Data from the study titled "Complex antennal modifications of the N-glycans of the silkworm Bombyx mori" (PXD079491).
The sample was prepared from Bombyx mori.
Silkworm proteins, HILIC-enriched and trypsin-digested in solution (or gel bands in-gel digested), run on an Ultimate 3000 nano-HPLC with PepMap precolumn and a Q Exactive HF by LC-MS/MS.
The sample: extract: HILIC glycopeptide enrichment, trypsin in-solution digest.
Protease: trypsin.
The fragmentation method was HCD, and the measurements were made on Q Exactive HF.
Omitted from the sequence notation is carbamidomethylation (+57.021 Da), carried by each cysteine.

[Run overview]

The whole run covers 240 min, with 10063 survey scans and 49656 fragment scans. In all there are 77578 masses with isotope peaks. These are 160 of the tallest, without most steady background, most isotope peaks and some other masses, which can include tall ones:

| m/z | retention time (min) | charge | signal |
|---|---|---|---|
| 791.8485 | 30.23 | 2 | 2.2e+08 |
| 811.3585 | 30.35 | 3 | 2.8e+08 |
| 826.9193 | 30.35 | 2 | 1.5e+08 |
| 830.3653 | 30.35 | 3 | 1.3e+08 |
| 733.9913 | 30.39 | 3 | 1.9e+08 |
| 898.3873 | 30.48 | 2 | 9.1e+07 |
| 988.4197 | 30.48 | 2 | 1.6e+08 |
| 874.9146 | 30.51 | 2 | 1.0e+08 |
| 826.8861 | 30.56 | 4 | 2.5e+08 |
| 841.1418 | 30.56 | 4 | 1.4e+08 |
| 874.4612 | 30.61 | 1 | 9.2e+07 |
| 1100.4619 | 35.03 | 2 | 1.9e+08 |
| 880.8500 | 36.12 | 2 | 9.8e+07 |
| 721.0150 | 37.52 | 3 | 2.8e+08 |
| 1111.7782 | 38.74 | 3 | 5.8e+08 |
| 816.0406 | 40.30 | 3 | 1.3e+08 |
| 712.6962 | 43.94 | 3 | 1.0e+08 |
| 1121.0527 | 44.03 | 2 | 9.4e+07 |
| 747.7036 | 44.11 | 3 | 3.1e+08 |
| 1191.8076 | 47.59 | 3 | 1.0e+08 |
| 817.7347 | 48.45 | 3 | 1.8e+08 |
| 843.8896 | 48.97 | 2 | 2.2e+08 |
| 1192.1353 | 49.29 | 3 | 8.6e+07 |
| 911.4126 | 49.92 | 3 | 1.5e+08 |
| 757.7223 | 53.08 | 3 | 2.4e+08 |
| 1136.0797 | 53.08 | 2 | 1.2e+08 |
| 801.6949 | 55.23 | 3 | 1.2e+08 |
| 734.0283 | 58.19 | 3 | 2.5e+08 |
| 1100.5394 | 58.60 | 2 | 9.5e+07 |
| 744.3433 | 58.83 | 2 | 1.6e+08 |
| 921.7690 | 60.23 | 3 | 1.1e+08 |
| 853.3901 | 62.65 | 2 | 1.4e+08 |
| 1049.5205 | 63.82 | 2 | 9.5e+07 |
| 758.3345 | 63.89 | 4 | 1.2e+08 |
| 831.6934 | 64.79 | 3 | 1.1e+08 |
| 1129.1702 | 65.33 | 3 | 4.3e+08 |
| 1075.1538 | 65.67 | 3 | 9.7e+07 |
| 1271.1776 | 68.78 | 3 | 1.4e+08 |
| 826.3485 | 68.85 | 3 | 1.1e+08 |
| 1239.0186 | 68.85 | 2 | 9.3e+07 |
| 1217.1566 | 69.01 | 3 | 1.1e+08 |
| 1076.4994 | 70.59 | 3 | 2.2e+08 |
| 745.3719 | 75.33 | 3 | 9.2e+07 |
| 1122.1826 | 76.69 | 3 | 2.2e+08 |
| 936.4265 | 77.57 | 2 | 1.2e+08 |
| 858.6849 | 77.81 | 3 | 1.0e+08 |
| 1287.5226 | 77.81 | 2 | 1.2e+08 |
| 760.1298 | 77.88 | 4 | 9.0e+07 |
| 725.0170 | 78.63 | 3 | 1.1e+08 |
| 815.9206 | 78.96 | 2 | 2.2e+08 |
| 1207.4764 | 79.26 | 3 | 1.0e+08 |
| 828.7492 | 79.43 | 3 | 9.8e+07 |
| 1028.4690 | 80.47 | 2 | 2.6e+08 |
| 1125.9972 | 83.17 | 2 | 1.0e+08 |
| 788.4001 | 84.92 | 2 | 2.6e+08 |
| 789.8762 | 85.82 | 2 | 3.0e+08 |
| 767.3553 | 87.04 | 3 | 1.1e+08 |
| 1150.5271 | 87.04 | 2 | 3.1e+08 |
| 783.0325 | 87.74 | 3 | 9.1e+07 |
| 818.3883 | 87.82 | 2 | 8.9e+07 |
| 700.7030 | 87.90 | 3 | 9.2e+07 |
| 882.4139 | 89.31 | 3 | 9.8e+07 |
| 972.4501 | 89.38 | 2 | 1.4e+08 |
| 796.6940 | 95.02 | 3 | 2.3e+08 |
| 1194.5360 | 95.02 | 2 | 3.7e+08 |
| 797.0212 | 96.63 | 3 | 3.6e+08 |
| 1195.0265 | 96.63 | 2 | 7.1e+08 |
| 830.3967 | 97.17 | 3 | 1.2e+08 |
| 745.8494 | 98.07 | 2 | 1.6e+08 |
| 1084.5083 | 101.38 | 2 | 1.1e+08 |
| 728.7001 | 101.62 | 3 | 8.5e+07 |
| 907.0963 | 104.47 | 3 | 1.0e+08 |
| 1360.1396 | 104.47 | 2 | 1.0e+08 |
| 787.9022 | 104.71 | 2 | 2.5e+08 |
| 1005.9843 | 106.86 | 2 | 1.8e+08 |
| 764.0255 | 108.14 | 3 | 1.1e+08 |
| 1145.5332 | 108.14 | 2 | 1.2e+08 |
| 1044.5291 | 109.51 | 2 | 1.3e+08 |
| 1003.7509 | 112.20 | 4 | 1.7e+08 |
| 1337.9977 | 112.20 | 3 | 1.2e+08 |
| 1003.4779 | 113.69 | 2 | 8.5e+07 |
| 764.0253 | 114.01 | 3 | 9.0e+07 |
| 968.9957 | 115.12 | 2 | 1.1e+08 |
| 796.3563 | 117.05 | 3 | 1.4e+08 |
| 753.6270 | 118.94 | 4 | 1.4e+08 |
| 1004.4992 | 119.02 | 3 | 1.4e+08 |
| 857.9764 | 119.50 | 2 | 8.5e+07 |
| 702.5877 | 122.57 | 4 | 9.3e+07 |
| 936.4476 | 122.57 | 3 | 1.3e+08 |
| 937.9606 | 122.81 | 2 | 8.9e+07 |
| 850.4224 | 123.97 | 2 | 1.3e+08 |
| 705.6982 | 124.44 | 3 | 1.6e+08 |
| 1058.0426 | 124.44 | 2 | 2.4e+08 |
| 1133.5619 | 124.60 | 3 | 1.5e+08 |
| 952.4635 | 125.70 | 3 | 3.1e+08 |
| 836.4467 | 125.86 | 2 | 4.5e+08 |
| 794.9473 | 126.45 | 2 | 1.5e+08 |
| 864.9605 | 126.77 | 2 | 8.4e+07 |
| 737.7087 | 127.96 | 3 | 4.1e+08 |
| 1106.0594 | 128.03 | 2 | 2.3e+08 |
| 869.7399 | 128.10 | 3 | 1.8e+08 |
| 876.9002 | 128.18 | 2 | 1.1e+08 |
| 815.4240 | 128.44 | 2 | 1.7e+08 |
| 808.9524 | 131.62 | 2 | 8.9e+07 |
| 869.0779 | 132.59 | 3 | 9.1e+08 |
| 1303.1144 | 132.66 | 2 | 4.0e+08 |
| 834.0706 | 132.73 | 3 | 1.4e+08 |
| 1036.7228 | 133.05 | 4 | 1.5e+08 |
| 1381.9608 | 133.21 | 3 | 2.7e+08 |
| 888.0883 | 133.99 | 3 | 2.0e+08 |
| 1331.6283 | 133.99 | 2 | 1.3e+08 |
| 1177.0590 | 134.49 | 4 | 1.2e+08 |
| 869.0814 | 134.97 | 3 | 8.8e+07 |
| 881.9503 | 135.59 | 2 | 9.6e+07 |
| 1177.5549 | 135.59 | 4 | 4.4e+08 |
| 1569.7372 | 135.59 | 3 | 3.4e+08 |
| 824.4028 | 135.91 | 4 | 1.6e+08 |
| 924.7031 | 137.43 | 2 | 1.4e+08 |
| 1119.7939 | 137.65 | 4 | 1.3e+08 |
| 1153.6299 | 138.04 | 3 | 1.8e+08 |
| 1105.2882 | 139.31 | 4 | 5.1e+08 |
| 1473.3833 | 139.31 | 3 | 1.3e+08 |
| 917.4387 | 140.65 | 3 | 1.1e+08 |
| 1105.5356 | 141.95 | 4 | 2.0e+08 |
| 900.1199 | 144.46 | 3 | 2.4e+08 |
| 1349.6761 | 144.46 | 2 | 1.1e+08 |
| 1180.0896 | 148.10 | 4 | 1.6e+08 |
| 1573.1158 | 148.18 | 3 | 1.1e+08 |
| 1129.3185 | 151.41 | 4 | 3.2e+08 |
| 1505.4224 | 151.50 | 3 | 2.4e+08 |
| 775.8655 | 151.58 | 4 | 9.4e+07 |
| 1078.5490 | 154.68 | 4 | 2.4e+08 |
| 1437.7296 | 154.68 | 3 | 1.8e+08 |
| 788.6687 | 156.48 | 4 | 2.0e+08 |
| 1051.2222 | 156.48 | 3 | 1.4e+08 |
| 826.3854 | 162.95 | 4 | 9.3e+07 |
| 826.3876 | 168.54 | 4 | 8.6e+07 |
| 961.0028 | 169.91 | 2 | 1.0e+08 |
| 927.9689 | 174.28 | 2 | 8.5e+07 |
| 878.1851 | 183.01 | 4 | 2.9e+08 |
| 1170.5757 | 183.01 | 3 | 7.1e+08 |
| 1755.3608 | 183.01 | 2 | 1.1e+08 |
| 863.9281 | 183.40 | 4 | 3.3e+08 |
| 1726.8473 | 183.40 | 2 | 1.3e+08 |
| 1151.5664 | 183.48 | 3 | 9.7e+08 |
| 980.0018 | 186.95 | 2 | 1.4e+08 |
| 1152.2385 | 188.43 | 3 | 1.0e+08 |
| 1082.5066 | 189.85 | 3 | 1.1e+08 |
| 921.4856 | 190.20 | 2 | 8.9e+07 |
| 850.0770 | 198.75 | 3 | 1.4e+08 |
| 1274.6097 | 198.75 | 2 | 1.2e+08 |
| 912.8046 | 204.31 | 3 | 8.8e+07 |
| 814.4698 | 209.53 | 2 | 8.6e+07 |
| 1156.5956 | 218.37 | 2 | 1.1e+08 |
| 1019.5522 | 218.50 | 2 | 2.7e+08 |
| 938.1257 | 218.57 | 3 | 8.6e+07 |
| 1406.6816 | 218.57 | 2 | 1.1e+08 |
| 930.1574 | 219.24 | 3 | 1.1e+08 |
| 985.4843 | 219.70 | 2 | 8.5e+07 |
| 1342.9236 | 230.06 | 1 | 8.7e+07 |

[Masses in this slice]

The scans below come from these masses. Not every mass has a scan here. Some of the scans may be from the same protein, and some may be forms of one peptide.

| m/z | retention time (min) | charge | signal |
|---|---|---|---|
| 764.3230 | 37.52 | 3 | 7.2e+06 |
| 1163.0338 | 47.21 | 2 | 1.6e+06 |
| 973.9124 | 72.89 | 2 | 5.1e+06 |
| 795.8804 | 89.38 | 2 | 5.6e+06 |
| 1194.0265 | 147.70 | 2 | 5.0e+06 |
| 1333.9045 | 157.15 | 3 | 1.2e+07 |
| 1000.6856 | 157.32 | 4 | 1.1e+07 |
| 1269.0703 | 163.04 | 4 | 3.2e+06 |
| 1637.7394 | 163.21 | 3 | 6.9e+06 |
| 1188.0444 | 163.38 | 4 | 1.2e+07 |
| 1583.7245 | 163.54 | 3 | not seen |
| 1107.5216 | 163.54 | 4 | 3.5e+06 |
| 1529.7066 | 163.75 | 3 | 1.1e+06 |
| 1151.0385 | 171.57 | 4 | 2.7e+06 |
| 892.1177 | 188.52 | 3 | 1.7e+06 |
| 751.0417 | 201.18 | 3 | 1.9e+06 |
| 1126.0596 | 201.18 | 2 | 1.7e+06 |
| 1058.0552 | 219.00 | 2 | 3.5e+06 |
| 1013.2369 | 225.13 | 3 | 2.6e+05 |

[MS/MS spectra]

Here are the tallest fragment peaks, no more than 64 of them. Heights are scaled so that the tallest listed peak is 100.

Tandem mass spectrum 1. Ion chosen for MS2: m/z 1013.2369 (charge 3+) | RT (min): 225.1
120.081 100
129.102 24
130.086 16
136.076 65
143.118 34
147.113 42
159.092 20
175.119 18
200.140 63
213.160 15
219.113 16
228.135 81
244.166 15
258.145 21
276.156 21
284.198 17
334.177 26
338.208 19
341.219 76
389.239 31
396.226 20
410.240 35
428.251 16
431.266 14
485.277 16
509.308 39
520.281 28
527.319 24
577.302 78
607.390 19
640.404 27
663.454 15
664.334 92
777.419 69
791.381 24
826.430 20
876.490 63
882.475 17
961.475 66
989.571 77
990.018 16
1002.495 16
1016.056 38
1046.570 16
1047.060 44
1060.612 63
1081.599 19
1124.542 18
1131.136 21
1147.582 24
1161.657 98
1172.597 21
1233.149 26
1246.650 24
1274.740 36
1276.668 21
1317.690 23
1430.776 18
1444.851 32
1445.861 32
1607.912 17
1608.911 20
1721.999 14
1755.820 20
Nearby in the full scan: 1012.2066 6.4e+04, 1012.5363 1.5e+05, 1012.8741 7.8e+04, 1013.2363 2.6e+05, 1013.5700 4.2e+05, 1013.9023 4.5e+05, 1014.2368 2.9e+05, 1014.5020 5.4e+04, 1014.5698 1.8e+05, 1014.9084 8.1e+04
Proposed peptide: NLISVIFCEAVAIYGLITAIVLSGMLEK
Conf.: high
Peak labels:
120.081	imm(F)
129.102	y1-H2O
130.086	y1-NH3
136.076	imm(Y)
147.113	y1
200.140	a2
213.160	internal VI
228.135	b2
258.145	y2-H2O
276.156	y2
284.198	internal VAI
334.177	internal IYG
341.219	b3
389.239	y3
410.240	b4-H2O
428.251	b4
509.308	b5-H2O
520.281	y4
527.319	b5
577.302	y5
640.404	b6
664.334	y6
777.419	y7
876.490	y8
989.571	y9
1060.612	y10
1147.582	b10
1161.657	y11
1246.650	b11
1274.740	y12
1317.690	b12
1430.776	b13
1444.851	y14
1445.861	y14 M+1
1607.912	y15
1608.911	y15 M+1

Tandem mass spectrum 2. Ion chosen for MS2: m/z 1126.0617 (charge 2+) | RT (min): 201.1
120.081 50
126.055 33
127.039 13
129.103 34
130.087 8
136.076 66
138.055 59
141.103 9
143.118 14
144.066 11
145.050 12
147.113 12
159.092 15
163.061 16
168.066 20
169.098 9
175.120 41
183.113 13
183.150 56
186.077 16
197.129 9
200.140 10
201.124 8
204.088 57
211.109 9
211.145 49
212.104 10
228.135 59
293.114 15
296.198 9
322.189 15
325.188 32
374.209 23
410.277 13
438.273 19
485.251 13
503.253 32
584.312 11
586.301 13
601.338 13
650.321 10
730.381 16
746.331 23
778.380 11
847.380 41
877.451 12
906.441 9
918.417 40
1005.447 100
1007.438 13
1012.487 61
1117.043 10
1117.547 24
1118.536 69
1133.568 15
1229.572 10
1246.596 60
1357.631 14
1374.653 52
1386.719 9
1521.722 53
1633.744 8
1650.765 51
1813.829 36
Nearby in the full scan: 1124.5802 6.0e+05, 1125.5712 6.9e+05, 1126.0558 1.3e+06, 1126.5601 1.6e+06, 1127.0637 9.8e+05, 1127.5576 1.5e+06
Proposed peptide: LNPLYEFQQLSATCTYFR
Conf.: high
Peak labels:
120.081	imm(F)
136.076	imm(Y)
175.120	y1
183.113	internal LS-H2O
183.150	internal PL-CO
200.140	a2
201.124	internal LS
211.109	b2-NH3
211.145	internal PL
212.104	internal NP
228.135	b2
293.114	internal YE
322.189	y2
325.188	b3
374.209	internal PLY
410.277	a4
438.273	b4
485.251	y3
503.253	internal PLYE
584.312	b5-NH3
586.301	y4
601.338	b5
650.321	internal PLYEF
730.381	b6
746.331	y5
778.380	internal PLYEFQ
847.380	y6
877.451	b7
918.417	y7
1005.447	y8
1012.487	y16++
1117.043	p-H2O++
1117.547	p-NH3++
1118.536	y9
1133.568	b9
1229.572	y10-NH3
1246.596	y10
1357.631	y11-NH3
1374.653	y11
1386.719	b12-H2O
1521.722	y12
1633.744	y13-NH3
1650.765	y13
1813.829	y14

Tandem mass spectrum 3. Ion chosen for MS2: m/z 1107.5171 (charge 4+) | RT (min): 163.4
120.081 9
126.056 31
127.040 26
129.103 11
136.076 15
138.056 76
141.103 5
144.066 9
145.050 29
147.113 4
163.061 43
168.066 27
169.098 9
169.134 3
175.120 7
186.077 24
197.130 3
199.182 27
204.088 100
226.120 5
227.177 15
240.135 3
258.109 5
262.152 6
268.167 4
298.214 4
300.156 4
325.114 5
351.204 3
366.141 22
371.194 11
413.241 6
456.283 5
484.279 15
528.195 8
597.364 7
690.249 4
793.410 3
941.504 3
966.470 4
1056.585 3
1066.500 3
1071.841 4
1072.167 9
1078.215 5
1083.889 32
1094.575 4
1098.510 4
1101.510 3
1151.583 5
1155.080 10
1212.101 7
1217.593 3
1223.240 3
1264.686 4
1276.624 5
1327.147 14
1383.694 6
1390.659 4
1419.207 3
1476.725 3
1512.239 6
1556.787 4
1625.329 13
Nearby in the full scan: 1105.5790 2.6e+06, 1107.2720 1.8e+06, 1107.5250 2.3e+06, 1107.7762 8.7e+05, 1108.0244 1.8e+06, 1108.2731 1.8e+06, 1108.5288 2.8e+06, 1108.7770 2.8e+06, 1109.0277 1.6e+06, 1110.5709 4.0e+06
Proposed peptide: LIADAITENPQNYHIYEGLSTLTN(HexNAc2Hex6)ISR with an M+2 precursor
Conf.: fairly high
Peak labels:
136.076	imm(Y)
138.056	ox HexNAc fragment
144.066	ox HexNAc fragment
168.066	ox HexNAc-2H2O
175.120	y1
186.077	ox HexNAc-H2O
199.182	a2
204.088	ox HexNAc
226.120	internal PQ
227.177	b2
258.109	internal ADA
262.152	y2
298.214	b3
300.156	internal IAD
366.141	ox HexHexNAc
371.194	internal IADA
413.241	b4
456.283	a5
484.279	b5
528.195	ox Hex2HexNAc
597.364	b6
941.504	b9
1083.889	Y1+++
1151.583	Y2+++
1625.329	Y1++

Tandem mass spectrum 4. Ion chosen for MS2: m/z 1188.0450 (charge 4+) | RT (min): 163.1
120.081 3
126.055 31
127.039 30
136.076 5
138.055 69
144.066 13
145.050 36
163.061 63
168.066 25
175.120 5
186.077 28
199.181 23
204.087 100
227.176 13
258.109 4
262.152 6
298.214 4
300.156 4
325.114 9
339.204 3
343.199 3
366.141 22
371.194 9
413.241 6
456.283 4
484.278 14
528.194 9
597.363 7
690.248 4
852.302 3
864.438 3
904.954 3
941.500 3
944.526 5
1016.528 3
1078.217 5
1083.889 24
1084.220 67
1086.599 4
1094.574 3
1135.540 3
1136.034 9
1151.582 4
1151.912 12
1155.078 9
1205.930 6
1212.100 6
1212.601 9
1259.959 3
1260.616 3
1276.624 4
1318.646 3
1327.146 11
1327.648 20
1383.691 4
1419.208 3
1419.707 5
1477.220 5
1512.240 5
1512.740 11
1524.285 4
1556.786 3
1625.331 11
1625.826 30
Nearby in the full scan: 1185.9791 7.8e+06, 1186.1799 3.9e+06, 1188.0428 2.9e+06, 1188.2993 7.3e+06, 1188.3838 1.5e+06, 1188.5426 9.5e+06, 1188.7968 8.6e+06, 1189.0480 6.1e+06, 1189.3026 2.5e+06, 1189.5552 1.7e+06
Proposed peptide: LIADAITENPQNYHIYEGLSTLTN(HexNAc2Hex8)ISR
Conf.: fairly high
Peak labels:
136.076	imm(Y)
138.055	ox HexNAc fragment
144.066	ox HexNAc fragment
168.066	ox HexNAc-2H2O
175.120	y1
186.077	ox HexNAc-H2O
199.181	a2
204.087	ox HexNAc
227.176	b2
258.109	internal ADA
262.152	y2
298.214	b3
300.156	internal IAD
366.141	ox HexHexNAc
371.194	internal IADA
413.241	b4
456.283	a5
484.278	b5
528.194	ox Hex2HexNAc
597.363	b6
941.500	b9
1083.889	Y1+++
1084.220	Y1+++ M+1
1151.582	Y2+++
1151.912	Y2+++ M+1
1625.331	Y1++
1625.826	Y1++ M+1

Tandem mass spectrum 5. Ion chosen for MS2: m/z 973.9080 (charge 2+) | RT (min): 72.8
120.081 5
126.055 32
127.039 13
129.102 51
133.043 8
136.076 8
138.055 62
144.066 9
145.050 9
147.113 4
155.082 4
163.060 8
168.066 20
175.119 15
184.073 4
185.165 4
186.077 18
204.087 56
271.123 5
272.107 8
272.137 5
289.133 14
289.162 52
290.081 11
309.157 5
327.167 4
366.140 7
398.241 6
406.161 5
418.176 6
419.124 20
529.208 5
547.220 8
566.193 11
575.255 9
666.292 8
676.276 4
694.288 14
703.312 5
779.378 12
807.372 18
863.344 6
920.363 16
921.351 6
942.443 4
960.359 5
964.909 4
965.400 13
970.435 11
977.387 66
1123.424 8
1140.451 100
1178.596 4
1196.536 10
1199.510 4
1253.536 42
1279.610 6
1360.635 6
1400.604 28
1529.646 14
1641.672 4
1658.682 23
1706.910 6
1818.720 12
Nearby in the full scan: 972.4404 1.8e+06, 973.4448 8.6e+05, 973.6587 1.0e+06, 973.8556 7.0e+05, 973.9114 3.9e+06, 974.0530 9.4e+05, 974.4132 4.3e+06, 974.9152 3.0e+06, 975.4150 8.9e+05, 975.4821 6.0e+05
Proposed peptide: KCEEFIYGGCQGNDNR
Conf.: high
Peak labels:
120.081	imm(F)
133.043	imm(C(cam))
136.076	imm(Y)
175.119	y1
271.123	b2-H2O
272.107	b2-NH3
272.137	y2-NH3
289.133	b2
289.162	y2
290.081	internal CE
406.161	internal EEF
418.176	b3
419.124	internal CEE
529.208	b4-H2O
547.220	b4
566.193	internal CEEF
575.255	y5
666.292	a5
676.276	b5-H2O
694.288	b5
703.312	y6
779.378	a6
807.372	b6
863.344	y7
920.363	y8
942.443	a7
960.359	y9-NH3
964.909	p-H2O++
965.400	p-NH3++
970.435	b7
977.387	y9
1123.424	y10-NH3
1140.451	y10
1253.536	y11
1400.604	y12
1529.646	y13
1641.672	y14-NH3
1818.720	y15

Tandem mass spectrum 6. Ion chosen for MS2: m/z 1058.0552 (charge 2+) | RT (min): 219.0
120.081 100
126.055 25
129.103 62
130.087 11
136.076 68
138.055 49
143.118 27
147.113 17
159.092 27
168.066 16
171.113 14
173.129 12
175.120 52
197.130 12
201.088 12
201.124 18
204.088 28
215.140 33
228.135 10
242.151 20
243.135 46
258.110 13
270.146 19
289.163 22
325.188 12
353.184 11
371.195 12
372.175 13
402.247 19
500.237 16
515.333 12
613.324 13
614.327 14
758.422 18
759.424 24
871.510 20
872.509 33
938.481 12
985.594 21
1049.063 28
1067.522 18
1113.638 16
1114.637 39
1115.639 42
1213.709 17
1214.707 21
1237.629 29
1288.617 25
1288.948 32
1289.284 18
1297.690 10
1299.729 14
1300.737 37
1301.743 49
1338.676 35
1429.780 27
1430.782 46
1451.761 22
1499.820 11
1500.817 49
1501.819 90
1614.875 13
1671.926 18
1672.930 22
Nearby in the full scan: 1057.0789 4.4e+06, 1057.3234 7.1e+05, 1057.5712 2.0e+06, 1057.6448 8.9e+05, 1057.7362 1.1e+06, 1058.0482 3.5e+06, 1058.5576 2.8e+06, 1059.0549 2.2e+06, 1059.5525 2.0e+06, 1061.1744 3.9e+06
Proposed peptide: SSIVNYLTGLEFTEWSLR
Conf.: fairly high
Peak labels:
120.081	imm(F)
136.076	imm(Y)
159.092	imm(W)
175.120	y1
270.146	b3-H2O
938.481	y7
1067.522	y8
1237.629	y10
1338.676	y11
1451.761	y12

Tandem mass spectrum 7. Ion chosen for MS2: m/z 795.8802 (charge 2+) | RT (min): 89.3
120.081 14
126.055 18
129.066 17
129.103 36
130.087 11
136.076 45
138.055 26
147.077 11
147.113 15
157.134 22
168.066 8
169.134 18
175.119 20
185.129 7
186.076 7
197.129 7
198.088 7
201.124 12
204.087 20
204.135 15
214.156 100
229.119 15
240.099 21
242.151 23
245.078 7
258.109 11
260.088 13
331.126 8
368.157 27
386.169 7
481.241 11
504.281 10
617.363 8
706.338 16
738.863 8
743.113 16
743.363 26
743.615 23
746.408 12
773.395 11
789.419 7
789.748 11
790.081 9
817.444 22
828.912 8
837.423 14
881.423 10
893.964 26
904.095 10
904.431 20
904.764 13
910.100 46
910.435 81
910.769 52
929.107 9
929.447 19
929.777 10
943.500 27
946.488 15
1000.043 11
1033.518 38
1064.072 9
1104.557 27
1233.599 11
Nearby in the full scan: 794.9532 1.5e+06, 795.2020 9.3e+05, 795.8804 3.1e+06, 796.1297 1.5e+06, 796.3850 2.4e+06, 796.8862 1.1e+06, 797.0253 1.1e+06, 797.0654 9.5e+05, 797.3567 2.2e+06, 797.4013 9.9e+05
Proposed peptide: LDEEASEAEITVER
Conf.: high
Peak labels:
175.119	y1
201.124	a2
229.119	b2
504.281	y4
617.363	y5
746.408	y6
817.444	y7
946.488	y8
1033.518	y9
1104.557	y10
1233.599	y11

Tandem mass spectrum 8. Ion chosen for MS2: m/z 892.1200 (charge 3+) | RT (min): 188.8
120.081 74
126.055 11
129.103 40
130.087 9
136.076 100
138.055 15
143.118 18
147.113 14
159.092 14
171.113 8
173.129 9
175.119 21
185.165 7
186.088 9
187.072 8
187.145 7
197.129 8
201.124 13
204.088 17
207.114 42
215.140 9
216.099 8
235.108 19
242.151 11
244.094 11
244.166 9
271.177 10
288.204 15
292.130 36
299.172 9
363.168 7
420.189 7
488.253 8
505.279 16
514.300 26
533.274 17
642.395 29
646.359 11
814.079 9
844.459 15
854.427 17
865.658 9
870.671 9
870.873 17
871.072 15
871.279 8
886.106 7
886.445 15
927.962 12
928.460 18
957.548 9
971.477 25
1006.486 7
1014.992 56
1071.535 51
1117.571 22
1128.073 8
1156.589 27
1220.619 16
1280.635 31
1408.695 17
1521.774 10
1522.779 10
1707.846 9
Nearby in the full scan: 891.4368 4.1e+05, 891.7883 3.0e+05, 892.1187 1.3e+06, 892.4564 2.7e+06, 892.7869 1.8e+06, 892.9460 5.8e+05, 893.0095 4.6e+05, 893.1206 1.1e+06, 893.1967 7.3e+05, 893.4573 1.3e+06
Proposed peptide: AYGAGLLSSFGELQYCLSDKPELR
Conf.: high
Peak labels:
120.081	imm(F)
136.076	imm(Y)
143.118	internal GL-CO
171.113	internal GL
173.129	internal LS-CO
175.119	y1
186.088	internal GAG
187.072	internal GE
201.124	internal LS
207.114	a2
235.108	b2
242.151	internal LQ
271.177	y2-NH3
288.204	y2
292.130	b3
299.172	internal GAGL
363.168	b4
420.189	b5
505.279	a6
514.300	y4
533.274	b6
642.395	y5
646.359	b7
814.079	y22+++
844.459	y7
854.427	y14++
886.106	p-H2O+++
886.445	p-NH3+++
927.962	y15++
928.460	y15++ M+1
957.548	y8
971.477	y16++
1014.992	y17++
1071.535	y18++
1117.571	y9
1128.073	y19++
1156.589	y20++
1220.619	y22++
1280.635	y10
1408.695	y11
1521.774	y12
1522.779	y12 M+1
1707.846	y14

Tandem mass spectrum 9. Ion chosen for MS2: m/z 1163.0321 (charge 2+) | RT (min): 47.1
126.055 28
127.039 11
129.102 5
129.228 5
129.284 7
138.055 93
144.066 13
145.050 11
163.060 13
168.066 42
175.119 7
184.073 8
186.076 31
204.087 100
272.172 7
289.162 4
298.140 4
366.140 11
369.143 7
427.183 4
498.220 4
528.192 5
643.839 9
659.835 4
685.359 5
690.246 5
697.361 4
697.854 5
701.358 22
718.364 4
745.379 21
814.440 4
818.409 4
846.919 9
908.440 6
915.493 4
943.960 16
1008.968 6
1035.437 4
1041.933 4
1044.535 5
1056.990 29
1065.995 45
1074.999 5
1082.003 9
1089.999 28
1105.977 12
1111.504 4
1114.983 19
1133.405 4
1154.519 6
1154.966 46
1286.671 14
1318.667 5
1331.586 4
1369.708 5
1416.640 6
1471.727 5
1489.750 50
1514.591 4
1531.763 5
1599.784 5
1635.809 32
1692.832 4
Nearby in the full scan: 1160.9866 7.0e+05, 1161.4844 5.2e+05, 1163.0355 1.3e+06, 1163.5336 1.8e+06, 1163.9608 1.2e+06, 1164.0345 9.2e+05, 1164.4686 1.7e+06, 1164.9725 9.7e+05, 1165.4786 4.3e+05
Proposed peptide: KN(HexNAc2Hex3Fuc1)ETLPSVENR
Conf.: fairly high
Peak labels:
138.055	ox HexNAc fragment
144.066	ox HexNAc fragment
168.066	ox HexNAc-2H2O
175.119	y1
186.076	ox HexNAc-H2O
204.087	ox HexNAc
289.162	y2
366.140	ox HexHexNAc
528.192	ox Hex2HexNAc
643.839	Y0++
701.358	y6
745.379	Y1++
814.440	y7
818.409	Y1+Fuc++
846.919	Y2++
915.493	y8
1008.968	Y4++
1044.535	y9
1089.999	Y5++
1286.671	Y0
1489.750	Y1
1635.809	Y1+Fuc
1692.832	Y2

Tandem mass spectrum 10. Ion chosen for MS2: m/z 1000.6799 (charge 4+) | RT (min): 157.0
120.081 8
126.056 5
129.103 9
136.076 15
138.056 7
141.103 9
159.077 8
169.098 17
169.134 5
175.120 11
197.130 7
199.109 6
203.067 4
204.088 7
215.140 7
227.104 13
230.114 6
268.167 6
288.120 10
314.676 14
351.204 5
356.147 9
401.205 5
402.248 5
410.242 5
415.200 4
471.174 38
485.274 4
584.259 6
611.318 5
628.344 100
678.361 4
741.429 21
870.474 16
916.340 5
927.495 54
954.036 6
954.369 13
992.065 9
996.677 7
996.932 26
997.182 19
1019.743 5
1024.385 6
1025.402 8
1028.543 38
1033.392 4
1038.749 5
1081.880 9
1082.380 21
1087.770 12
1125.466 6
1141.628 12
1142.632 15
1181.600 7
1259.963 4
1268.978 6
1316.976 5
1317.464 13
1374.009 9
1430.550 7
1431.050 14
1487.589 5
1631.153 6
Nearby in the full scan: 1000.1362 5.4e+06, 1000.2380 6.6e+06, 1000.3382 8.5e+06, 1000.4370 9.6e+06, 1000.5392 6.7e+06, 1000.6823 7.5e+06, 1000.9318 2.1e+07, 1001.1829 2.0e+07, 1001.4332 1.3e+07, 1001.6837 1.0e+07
Proposed peptide: SDS(ph)DDDEKDEKTSDEEEGAPEEDLLLTGEIPENLR
Conf.: very low
Next best: SDSDDDEKDEKTS(ph)DEEEGAPEEDLLLTGEIPENLR (very low); SDSDDDEKDEKT(ph)SDEEEGAPEEDLLLTGEIPENLR (very low); S(ph)DSDDDEKDEKTSDEEEGAPEEDLLLTGEIPENLR (very low)
The doubt is over which residue is modified.
Peak labels (top candidate):
175.120	y1
203.067	b2
288.120	internal TGE
314.676	y5++
356.147	internal PEE
401.205	internal LTGE
402.248	y3
471.174	internal PEED
584.259	internal PEEDL
611.318	y5-NH3
628.344	y5
741.429	y6
870.474	y7
927.495	y8
1028.543	y9
1081.880	b19++
1082.380	b19++ M+1
1141.628	y10
1142.632	y10 M+1
1316.976	b23++

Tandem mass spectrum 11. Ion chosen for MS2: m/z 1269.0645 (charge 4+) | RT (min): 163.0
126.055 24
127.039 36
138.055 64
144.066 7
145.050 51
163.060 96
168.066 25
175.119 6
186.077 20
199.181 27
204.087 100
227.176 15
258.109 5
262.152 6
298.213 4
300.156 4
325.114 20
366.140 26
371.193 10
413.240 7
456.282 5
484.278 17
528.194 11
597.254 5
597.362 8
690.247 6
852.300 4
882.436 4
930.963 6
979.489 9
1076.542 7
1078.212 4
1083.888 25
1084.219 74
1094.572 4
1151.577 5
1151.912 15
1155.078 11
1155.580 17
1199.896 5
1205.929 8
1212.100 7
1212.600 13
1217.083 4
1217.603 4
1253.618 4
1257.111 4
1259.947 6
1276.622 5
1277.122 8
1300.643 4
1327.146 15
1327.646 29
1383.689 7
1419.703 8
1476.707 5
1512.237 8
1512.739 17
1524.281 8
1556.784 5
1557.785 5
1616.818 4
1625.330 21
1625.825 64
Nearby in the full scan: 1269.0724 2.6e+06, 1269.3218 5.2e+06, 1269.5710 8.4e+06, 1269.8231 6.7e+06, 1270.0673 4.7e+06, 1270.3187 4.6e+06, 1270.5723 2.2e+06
Proposed peptide: LIADAITENPQNYHIYEGLSTLTN(HexNAc2Hex10)ISR
Conf.: fairly high
Peak labels:
138.055	ox HexNAc fragment
144.066	ox HexNAc fragment
168.066	ox HexNAc-2H2O
175.119	y1
186.077	ox HexNAc-H2O
199.181	a2
204.087	ox HexNAc
227.176	b2
258.109	internal ADA
262.152	y2
298.213	b3
300.156	internal IAD
366.140	ox HexHexNAc
371.193	internal IADA
413.240	b4
456.282	a5
484.278	b5
528.194	ox Hex2HexNAc
597.362	b6
1083.888	Y1+++
1084.219	Y1+++ M+1
1151.577	Y2+++
1151.912	Y2+++ M+1
1217.083	y21-NH3++
1625.330	Y1++
1625.825	Y1++ M+1

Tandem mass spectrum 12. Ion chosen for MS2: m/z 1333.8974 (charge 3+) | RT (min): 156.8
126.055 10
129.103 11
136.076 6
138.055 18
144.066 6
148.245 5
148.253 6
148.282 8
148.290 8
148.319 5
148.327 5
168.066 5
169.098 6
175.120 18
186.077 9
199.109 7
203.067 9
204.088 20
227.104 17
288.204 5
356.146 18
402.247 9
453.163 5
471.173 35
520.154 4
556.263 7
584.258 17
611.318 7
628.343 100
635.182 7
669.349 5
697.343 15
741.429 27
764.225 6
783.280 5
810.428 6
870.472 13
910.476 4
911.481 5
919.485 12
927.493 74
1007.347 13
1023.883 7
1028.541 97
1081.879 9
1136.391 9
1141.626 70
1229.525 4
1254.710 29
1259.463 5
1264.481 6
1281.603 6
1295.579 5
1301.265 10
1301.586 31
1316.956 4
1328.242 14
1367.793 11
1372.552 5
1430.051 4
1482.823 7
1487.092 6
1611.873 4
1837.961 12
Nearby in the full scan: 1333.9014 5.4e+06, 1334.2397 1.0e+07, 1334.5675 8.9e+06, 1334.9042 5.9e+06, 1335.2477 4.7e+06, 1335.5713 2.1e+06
Proposed peptide: SDSDDDEKDEKTS(ph)DEEEGAPEEDLLLTGEIPENLR
Conf.: medium
Next best: SDSDDDEKDEKT(ph)SDEEEGAPEEDLLLTGEIPENLR (very low)
The doubt is over which residue is modified.
Peak labels (top candidate):
169.098	internal AP
175.120	y1
199.109	internal PE-CO
203.067	b2
227.104	internal PE
288.204	y2
356.146	internal PEE
402.247	y3
471.173	internal PEED
520.154	b5
584.258	internal PEEDL
611.318	y5-NH3
628.343	y5
635.182	b6
697.343	internal PEEDLL
741.429	y6
764.225	b7
870.472	y7
919.485	y16++
927.493	y8
1007.347	b9
1028.541	y9
1081.879	b19++
1136.391	b10
1141.626	y10
1254.710	y11
1264.481	b11
1316.956	b23++
1328.242	p-NH3+++
1367.793	y12
1430.051	b25++
1482.823	y13
1611.873	y14
1837.961	y16

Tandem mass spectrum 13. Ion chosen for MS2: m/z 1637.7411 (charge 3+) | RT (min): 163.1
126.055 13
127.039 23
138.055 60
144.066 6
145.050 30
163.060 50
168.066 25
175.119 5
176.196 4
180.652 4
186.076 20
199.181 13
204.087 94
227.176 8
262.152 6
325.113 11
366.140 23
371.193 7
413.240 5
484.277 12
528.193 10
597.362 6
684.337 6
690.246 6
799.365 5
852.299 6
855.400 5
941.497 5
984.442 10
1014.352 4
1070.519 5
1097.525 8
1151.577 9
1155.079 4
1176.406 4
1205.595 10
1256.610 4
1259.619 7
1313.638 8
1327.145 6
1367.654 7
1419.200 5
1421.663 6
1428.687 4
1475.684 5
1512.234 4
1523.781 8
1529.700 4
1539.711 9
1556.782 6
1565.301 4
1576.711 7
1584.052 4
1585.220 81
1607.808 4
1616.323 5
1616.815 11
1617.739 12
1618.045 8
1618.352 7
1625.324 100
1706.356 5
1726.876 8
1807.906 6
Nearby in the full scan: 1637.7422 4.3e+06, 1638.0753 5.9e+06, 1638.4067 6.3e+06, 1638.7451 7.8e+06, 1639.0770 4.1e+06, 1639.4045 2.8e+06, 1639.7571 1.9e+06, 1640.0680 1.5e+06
Proposed peptide: LIADAITENPQNYHIYEGLSTLTN(HexNAc2Hex9)ISR
Conf.: fairly high
Peak labels:
138.055	ox HexNAc fragment
144.066	ox HexNAc fragment
168.066	ox HexNAc-2H2O
175.119	y1
186.076	ox HexNAc-H2O
199.181	a2
204.087	ox HexNAc
227.176	b2
262.152	y2
366.140	ox HexHexNAc
371.193	internal IADA
413.240	b4
484.277	b5
528.193	ox Hex2HexNAc
597.362	b6
941.497	b9
1151.577	Y2+++
1205.595	Y3+++
1259.619	Y4+++
1313.638	Y5+++
1523.781	Y0++
1625.324	Y1++

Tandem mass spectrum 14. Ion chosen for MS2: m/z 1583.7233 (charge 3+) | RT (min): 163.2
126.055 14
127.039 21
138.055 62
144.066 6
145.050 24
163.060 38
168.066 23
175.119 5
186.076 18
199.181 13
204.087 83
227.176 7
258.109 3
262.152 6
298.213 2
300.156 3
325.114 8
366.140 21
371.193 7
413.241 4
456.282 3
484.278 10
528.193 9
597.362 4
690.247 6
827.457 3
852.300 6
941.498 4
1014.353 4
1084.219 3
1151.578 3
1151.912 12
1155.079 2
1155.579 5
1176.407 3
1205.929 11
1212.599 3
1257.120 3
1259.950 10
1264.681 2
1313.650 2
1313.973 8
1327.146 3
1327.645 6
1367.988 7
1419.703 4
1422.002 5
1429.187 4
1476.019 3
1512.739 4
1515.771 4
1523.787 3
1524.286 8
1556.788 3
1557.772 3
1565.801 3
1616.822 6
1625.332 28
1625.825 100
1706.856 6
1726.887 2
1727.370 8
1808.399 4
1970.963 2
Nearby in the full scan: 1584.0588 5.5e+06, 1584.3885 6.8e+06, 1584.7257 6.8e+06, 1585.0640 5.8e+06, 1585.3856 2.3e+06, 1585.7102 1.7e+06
Proposed peptide: LIADAITENPQNYHIYEGLSTLTN(HexNAc2Hex8)ISR
Conf.: fairly high
Peak labels:
138.055	ox HexNAc fragment
144.066	ox HexNAc fragment
168.066	ox HexNAc-2H2O
175.119	y1
186.076	ox HexNAc-H2O
199.181	a2
204.087	ox HexNAc
227.176	b2
258.109	internal ADA
262.152	y2
298.213	b3
300.156	internal IAD
366.140	ox HexHexNAc
371.193	internal IADA
413.241	b4
456.282	a5
484.278	b5
528.193	ox Hex2HexNAc
597.362	b6
827.457	b8
941.498	b9
1151.578	Y2+++
1151.912	Y2+++ M+1
1523.787	Y0++
1524.286	Y0++ M+1
1625.332	Y1++
1625.825	Y1++ M+1

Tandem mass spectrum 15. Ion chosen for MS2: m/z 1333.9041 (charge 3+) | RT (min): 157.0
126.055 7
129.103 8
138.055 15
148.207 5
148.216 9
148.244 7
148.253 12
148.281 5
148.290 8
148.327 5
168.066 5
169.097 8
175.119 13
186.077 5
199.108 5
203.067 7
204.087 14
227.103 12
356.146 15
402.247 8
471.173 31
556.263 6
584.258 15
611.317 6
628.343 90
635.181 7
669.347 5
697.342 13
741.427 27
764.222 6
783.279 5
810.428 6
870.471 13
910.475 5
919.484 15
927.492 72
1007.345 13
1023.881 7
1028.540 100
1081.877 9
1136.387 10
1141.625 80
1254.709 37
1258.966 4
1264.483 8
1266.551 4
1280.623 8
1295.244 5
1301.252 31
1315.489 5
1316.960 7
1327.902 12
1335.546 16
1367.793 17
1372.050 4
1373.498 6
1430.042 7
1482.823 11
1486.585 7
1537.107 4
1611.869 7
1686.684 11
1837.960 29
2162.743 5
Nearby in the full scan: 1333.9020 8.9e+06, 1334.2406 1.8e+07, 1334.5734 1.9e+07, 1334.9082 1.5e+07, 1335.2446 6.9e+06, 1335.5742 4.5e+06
Proposed peptide: SDSDDDEKDEKTS(ph)DEEEGAPEEDLLLTGEIPENLR
Conf.: medium
Next best: SDSDDDEKDEKT(ph)SDEEEGAPEEDLLLTGEIPENLR (very low)
The doubt is over which residue is modified.
Peak labels (top candidate):
169.097	internal AP
175.119	y1
199.108	internal PE-CO
203.067	b2
227.103	internal PE
356.146	internal PEE
402.247	y3
471.173	internal PEED
584.258	internal PEEDL
611.317	y5-NH3
628.343	y5
635.181	b6
697.342	internal PEEDLL
741.427	y6
764.222	b7
870.471	y7
919.484	y16++
927.492	y8
1007.345	b9
1028.540	y9
1081.877	b19++
1136.387	b10
1141.625	y10
1254.709	y11
1264.483	b11
1266.551	y33+++
1301.252	p-H3PO4+++
1316.960	b23++
1327.902	p-H2O+++
1367.793	y12
1373.498	b24++
1430.042	b25++
1482.823	y13
1486.585	b26++
1537.107	b27++
1611.869	y14
1686.684	b30++
1837.960	y16
2162.743	b19

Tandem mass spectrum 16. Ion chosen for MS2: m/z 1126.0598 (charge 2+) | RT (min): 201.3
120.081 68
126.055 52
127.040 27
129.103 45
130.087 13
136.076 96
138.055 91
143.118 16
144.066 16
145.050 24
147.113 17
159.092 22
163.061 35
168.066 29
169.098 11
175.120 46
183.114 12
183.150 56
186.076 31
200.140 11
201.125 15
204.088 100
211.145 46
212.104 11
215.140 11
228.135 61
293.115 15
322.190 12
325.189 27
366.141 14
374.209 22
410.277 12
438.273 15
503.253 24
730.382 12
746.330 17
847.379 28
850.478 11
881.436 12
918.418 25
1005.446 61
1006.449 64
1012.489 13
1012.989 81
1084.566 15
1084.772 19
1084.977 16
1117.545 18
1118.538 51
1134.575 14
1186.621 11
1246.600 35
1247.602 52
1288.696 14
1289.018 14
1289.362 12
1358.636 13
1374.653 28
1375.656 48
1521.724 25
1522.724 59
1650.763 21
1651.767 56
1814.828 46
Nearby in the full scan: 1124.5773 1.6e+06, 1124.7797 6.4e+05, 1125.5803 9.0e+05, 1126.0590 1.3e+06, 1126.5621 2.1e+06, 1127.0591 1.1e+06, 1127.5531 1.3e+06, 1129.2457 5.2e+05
Same precursor as scan 2 and at about the same time. Shared peaks include that scan's y7, y8, y9, y10, y11, y12, y13 and y16++.
Proposed peptide: LNPLYEFQQLSATCTYFR
Conf.: high
Peak labels:
120.081	imm(F)
136.076	imm(Y)
175.120	y1
200.140	a2
228.135	b2
322.190	y2
325.189	b3
374.209	internal PLY
410.277	a4
438.273	b4
503.253	internal PLYE
730.382	b6
746.330	y5
847.379	y6
918.418	y7
1005.446	y8
1006.449	y8 M+1
1012.489	y16++
1117.545	p-NH3++
1118.538	y9
1246.600	y10
1247.602	y10 M+1
1374.653	y11
1521.724	y12
1650.763	y13

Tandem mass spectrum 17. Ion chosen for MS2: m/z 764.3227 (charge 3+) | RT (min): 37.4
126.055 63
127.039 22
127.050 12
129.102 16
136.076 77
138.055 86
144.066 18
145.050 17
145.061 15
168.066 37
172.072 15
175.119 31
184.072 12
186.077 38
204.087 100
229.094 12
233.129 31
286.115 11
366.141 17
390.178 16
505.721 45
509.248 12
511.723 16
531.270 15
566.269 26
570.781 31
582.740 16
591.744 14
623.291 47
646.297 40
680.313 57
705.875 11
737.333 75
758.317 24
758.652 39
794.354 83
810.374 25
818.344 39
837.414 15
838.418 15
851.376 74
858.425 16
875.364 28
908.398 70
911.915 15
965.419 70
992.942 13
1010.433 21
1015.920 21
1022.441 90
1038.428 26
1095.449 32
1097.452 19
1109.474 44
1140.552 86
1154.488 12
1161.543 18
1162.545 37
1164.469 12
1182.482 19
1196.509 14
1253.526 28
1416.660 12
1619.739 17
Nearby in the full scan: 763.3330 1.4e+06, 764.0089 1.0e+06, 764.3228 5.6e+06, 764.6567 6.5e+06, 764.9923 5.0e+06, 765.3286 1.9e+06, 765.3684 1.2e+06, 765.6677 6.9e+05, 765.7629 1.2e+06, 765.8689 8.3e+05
Proposed peptide: VHGGDSPVECGECGELCWSR
Conf.: low
Peak labels:
175.119	y1
758.317	p-H2O+++
758.652	p-NH3+++
1010.433	a10
1038.428	b10
1095.449	b11
1253.526	y10

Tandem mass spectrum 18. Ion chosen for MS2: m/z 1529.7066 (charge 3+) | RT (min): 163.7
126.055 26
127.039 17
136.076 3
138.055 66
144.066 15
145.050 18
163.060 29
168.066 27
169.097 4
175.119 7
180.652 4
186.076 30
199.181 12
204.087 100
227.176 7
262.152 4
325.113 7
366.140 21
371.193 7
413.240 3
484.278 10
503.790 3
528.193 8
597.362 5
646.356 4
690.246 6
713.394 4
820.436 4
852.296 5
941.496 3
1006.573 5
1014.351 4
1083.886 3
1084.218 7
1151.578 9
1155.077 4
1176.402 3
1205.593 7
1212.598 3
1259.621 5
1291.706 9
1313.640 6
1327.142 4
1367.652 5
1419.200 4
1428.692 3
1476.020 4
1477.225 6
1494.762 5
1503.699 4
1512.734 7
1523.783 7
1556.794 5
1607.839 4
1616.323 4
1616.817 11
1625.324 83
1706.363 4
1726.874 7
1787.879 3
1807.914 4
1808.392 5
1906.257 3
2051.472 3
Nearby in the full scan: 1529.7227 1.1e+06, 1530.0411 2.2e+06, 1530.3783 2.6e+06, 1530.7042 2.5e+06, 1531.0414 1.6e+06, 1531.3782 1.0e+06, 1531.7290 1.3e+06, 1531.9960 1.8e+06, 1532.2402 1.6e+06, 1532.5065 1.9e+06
Proposed peptide: LIADAITENPQNYHIYEGLSTLTN(HexNAc2Hex7)ISR
Conf.: fairly high
Peak labels:
136.076	imm(Y)
138.055	ox HexNAc fragment
144.066	ox HexNAc fragment
168.066	ox HexNAc-2H2O
175.119	y1
186.076	ox HexNAc-H2O
199.181	a2
204.087	ox HexNAc
227.176	b2
262.152	y2
366.140	ox HexHexNAc
371.193	internal IADA
413.240	b4
484.278	b5
528.193	ox Hex2HexNAc
597.362	b6
941.496	b9
1083.886	Y1+++
1084.218	Y1+++ M+1
1151.578	Y2+++
1205.593	Y3+++
1259.621	Y4+++
1313.640	Y5+++
1523.783	Y0++
1625.324	Y1++
1726.874	Y2++

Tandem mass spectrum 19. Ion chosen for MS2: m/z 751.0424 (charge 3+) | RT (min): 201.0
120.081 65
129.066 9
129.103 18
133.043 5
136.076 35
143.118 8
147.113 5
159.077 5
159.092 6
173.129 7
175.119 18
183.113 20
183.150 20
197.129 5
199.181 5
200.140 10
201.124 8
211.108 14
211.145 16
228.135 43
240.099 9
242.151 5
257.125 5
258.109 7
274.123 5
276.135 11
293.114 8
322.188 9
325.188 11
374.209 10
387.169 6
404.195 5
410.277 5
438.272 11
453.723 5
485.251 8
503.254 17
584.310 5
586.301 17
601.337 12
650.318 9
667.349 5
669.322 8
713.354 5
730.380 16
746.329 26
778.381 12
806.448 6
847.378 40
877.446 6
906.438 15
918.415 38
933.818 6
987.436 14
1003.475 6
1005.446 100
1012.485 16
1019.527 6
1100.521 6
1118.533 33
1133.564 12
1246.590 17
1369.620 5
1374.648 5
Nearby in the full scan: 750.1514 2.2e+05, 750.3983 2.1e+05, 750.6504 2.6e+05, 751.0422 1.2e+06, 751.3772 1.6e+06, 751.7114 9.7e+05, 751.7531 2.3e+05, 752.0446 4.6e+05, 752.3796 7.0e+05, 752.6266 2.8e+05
Same neutral mass as scan 16, at another charge and at about the same time. The peaks in common include that scan's y5, y6, y7, y8, y9, y10, y11 and y16++.
Proposed peptide: LNPLYEFQQLSATCTYFR
Conf.: high
Peak labels:
120.081	imm(F)
133.043	imm(C(cam))
136.076	imm(Y)
159.077	internal SA
173.129	internal LS-CO
175.119	y1
183.113	internal LS-H2O
183.150	internal PL-CO
200.140	a2
201.124	internal LS
211.108	b2-NH3
211.145	internal PL
228.135	b2
242.151	internal QL
257.125	internal QQ
276.135	internal FQ
293.114	internal YE
322.188	y2
325.188	b3
374.209	internal PLY
404.195	internal FQQ
410.277	a4
438.272	b4
485.251	y3
503.254	internal PLYE
584.310	b5-NH3
586.301	y4
601.337	b5
650.318	internal PLYEF
713.354	b6-NH3
730.380	b6
746.329	y5
778.381	internal PLYEFQ
847.378	y6
877.446	b7
918.415	y7
987.436	y8-H2O
1003.475	y16-H2O++
1005.446	y8
1012.485	y16++
1100.521	y9-H2O
1118.533	y9
1133.564	b9
1246.590	y10
1374.648	y11

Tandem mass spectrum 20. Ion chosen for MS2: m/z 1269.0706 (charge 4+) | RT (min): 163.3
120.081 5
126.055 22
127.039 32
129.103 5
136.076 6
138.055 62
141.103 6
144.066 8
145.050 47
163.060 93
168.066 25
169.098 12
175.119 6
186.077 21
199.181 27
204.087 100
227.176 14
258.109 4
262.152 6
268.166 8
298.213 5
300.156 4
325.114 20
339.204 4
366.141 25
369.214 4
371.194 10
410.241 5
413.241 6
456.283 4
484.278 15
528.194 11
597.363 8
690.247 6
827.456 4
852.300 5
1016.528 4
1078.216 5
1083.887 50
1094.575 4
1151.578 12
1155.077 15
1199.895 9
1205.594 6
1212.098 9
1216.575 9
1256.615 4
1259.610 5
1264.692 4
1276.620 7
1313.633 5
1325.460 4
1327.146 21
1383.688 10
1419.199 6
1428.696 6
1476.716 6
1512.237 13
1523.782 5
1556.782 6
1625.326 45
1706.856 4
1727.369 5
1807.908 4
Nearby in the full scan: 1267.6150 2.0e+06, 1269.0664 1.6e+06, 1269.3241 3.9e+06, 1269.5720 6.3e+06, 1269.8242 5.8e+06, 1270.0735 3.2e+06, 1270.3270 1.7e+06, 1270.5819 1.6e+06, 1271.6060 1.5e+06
Proposed peptide: LIADAITENPQNYHIYEGLSTLTN(HexNAc2Hex10)ISR
Conf.: fairly high
Peak labels:
136.076	imm(Y)
138.055	ox HexNAc fragment
144.066	ox HexNAc fragment
168.066	ox HexNAc-2H2O
175.119	y1
186.077	ox HexNAc-H2O
199.181	a2
204.087	ox HexNAc
227.176	b2
258.109	internal ADA
262.152	y2
298.213	b3
300.156	internal IAD
366.141	ox HexHexNAc
371.194	internal IADA
413.241	b4
456.283	a5
484.278	b5
528.194	ox Hex2HexNAc
597.363	b6
827.456	b8
1083.887	Y1+++
1151.578	Y2+++
1205.594	Y3+++
1259.610	Y4+++
1313.633	Y5+++
1523.782	Y0++
1625.326	Y1++

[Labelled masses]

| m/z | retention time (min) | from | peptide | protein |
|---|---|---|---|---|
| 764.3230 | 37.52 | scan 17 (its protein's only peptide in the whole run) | VHGGDSPVECGECGELCWSR (uncertain) | C2H2-type domain-containing protein (A0A8R2GCN1), if the peptide is right (rests on one peptide) |
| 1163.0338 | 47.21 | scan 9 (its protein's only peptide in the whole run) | KN(HexNAc2Hex3Fuc1)ETLPSVENR | Uncharacterized protein (A0A8R2AMI1) (rests on one peptide) |
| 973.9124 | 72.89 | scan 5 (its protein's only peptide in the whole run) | KCEEFIYGGCQGNDNR | Chymotrypsin inhibitor SCI-I (P10831) (rests on one peptide) |
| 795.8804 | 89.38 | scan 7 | LDEEASEAEITVER | Dynamin-type G domain-containing protein (A0A8R2C8T2) |
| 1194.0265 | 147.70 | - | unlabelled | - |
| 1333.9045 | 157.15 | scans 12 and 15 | SDSDDDEKDEKTS(ph)DEEEGAPEEDLLLTGEIPENLR (site uncertain) | Dynamin-type G domain-containing protein (A0A8R2C8T2) |
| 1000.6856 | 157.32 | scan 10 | SDS(ph)DDDEKDEKTSDEEEGAPEEDLLLTGEIPENLR (site uncertain) | Dynamin-type G domain-containing protein (A0A8R2C8T2) |
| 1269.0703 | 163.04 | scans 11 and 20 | LIADAITENPQNYHIYEGLSTLTN(HexNAc2Hex10)ISR | Dynamin-type G domain-containing protein (A0A8R2C8T2) |
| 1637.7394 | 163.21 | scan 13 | LIADAITENPQNYHIYEGLSTLTN(HexNAc2Hex9)ISR | Dynamin-type G domain-containing protein (A0A8R2C8T2) |
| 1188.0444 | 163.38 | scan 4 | LIADAITENPQNYHIYEGLSTLTN(HexNAc2Hex8)ISR | Dynamin-type G domain-containing protein (A0A8R2C8T2) |
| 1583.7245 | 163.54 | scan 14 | LIADAITENPQNYHIYEGLSTLTN(HexNAc2Hex8)ISR | Dynamin-type G domain-containing protein (A0A8R2C8T2) |
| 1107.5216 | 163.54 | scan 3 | LIADAITENPQNYHIYEGLSTLTN(HexNAc2Hex6)ISR with an M+2 precursor | Dynamin-type G domain-containing protein (A0A8R2C8T2) |
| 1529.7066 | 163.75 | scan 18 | LIADAITENPQNYHIYEGLSTLTN(HexNAc2Hex7)ISR | Dynamin-type G domain-containing protein (A0A8R2C8T2) |
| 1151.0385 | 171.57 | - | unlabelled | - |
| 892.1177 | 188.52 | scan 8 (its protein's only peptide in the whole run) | AYGAGLLSSFGELQYCLSDKPELR | phenylalanine 4-monooxygenase (A0A8R1WLS8) (rests on one peptide) |
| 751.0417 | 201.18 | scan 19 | LNPLYEFQQLSATCTYFR | Dynamin-type G domain-containing protein (A0A8R2C8T2) |
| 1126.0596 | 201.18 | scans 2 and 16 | LNPLYEFQQLSATCTYFR | Dynamin-type G domain-containing protein (A0A8R2C8T2) |
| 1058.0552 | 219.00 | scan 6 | SSIVNYLTGLEFTEWSLR | Dynamin-type G domain-containing protein (A0A8R2C8T2) |
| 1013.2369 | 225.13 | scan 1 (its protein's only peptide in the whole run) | NLISVIFCEAVAIYGLITAIVLSGMLEK | V-type proton ATPase 16 kDa proteolipid subunit c (Q2F630) (rests on one peptide) |

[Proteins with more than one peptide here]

- Scans 2, 3, 4, 6, 7, 10, 11, 12, 13, 14, 15, 16, 18, 19 and 20: 5 peptides of Dynamin-type G domain-containing protein (A0A8R2C8T2). These scans cover residues 350-384, 395-408, 464-481, 721-747 and 762-779 of its 816 residues.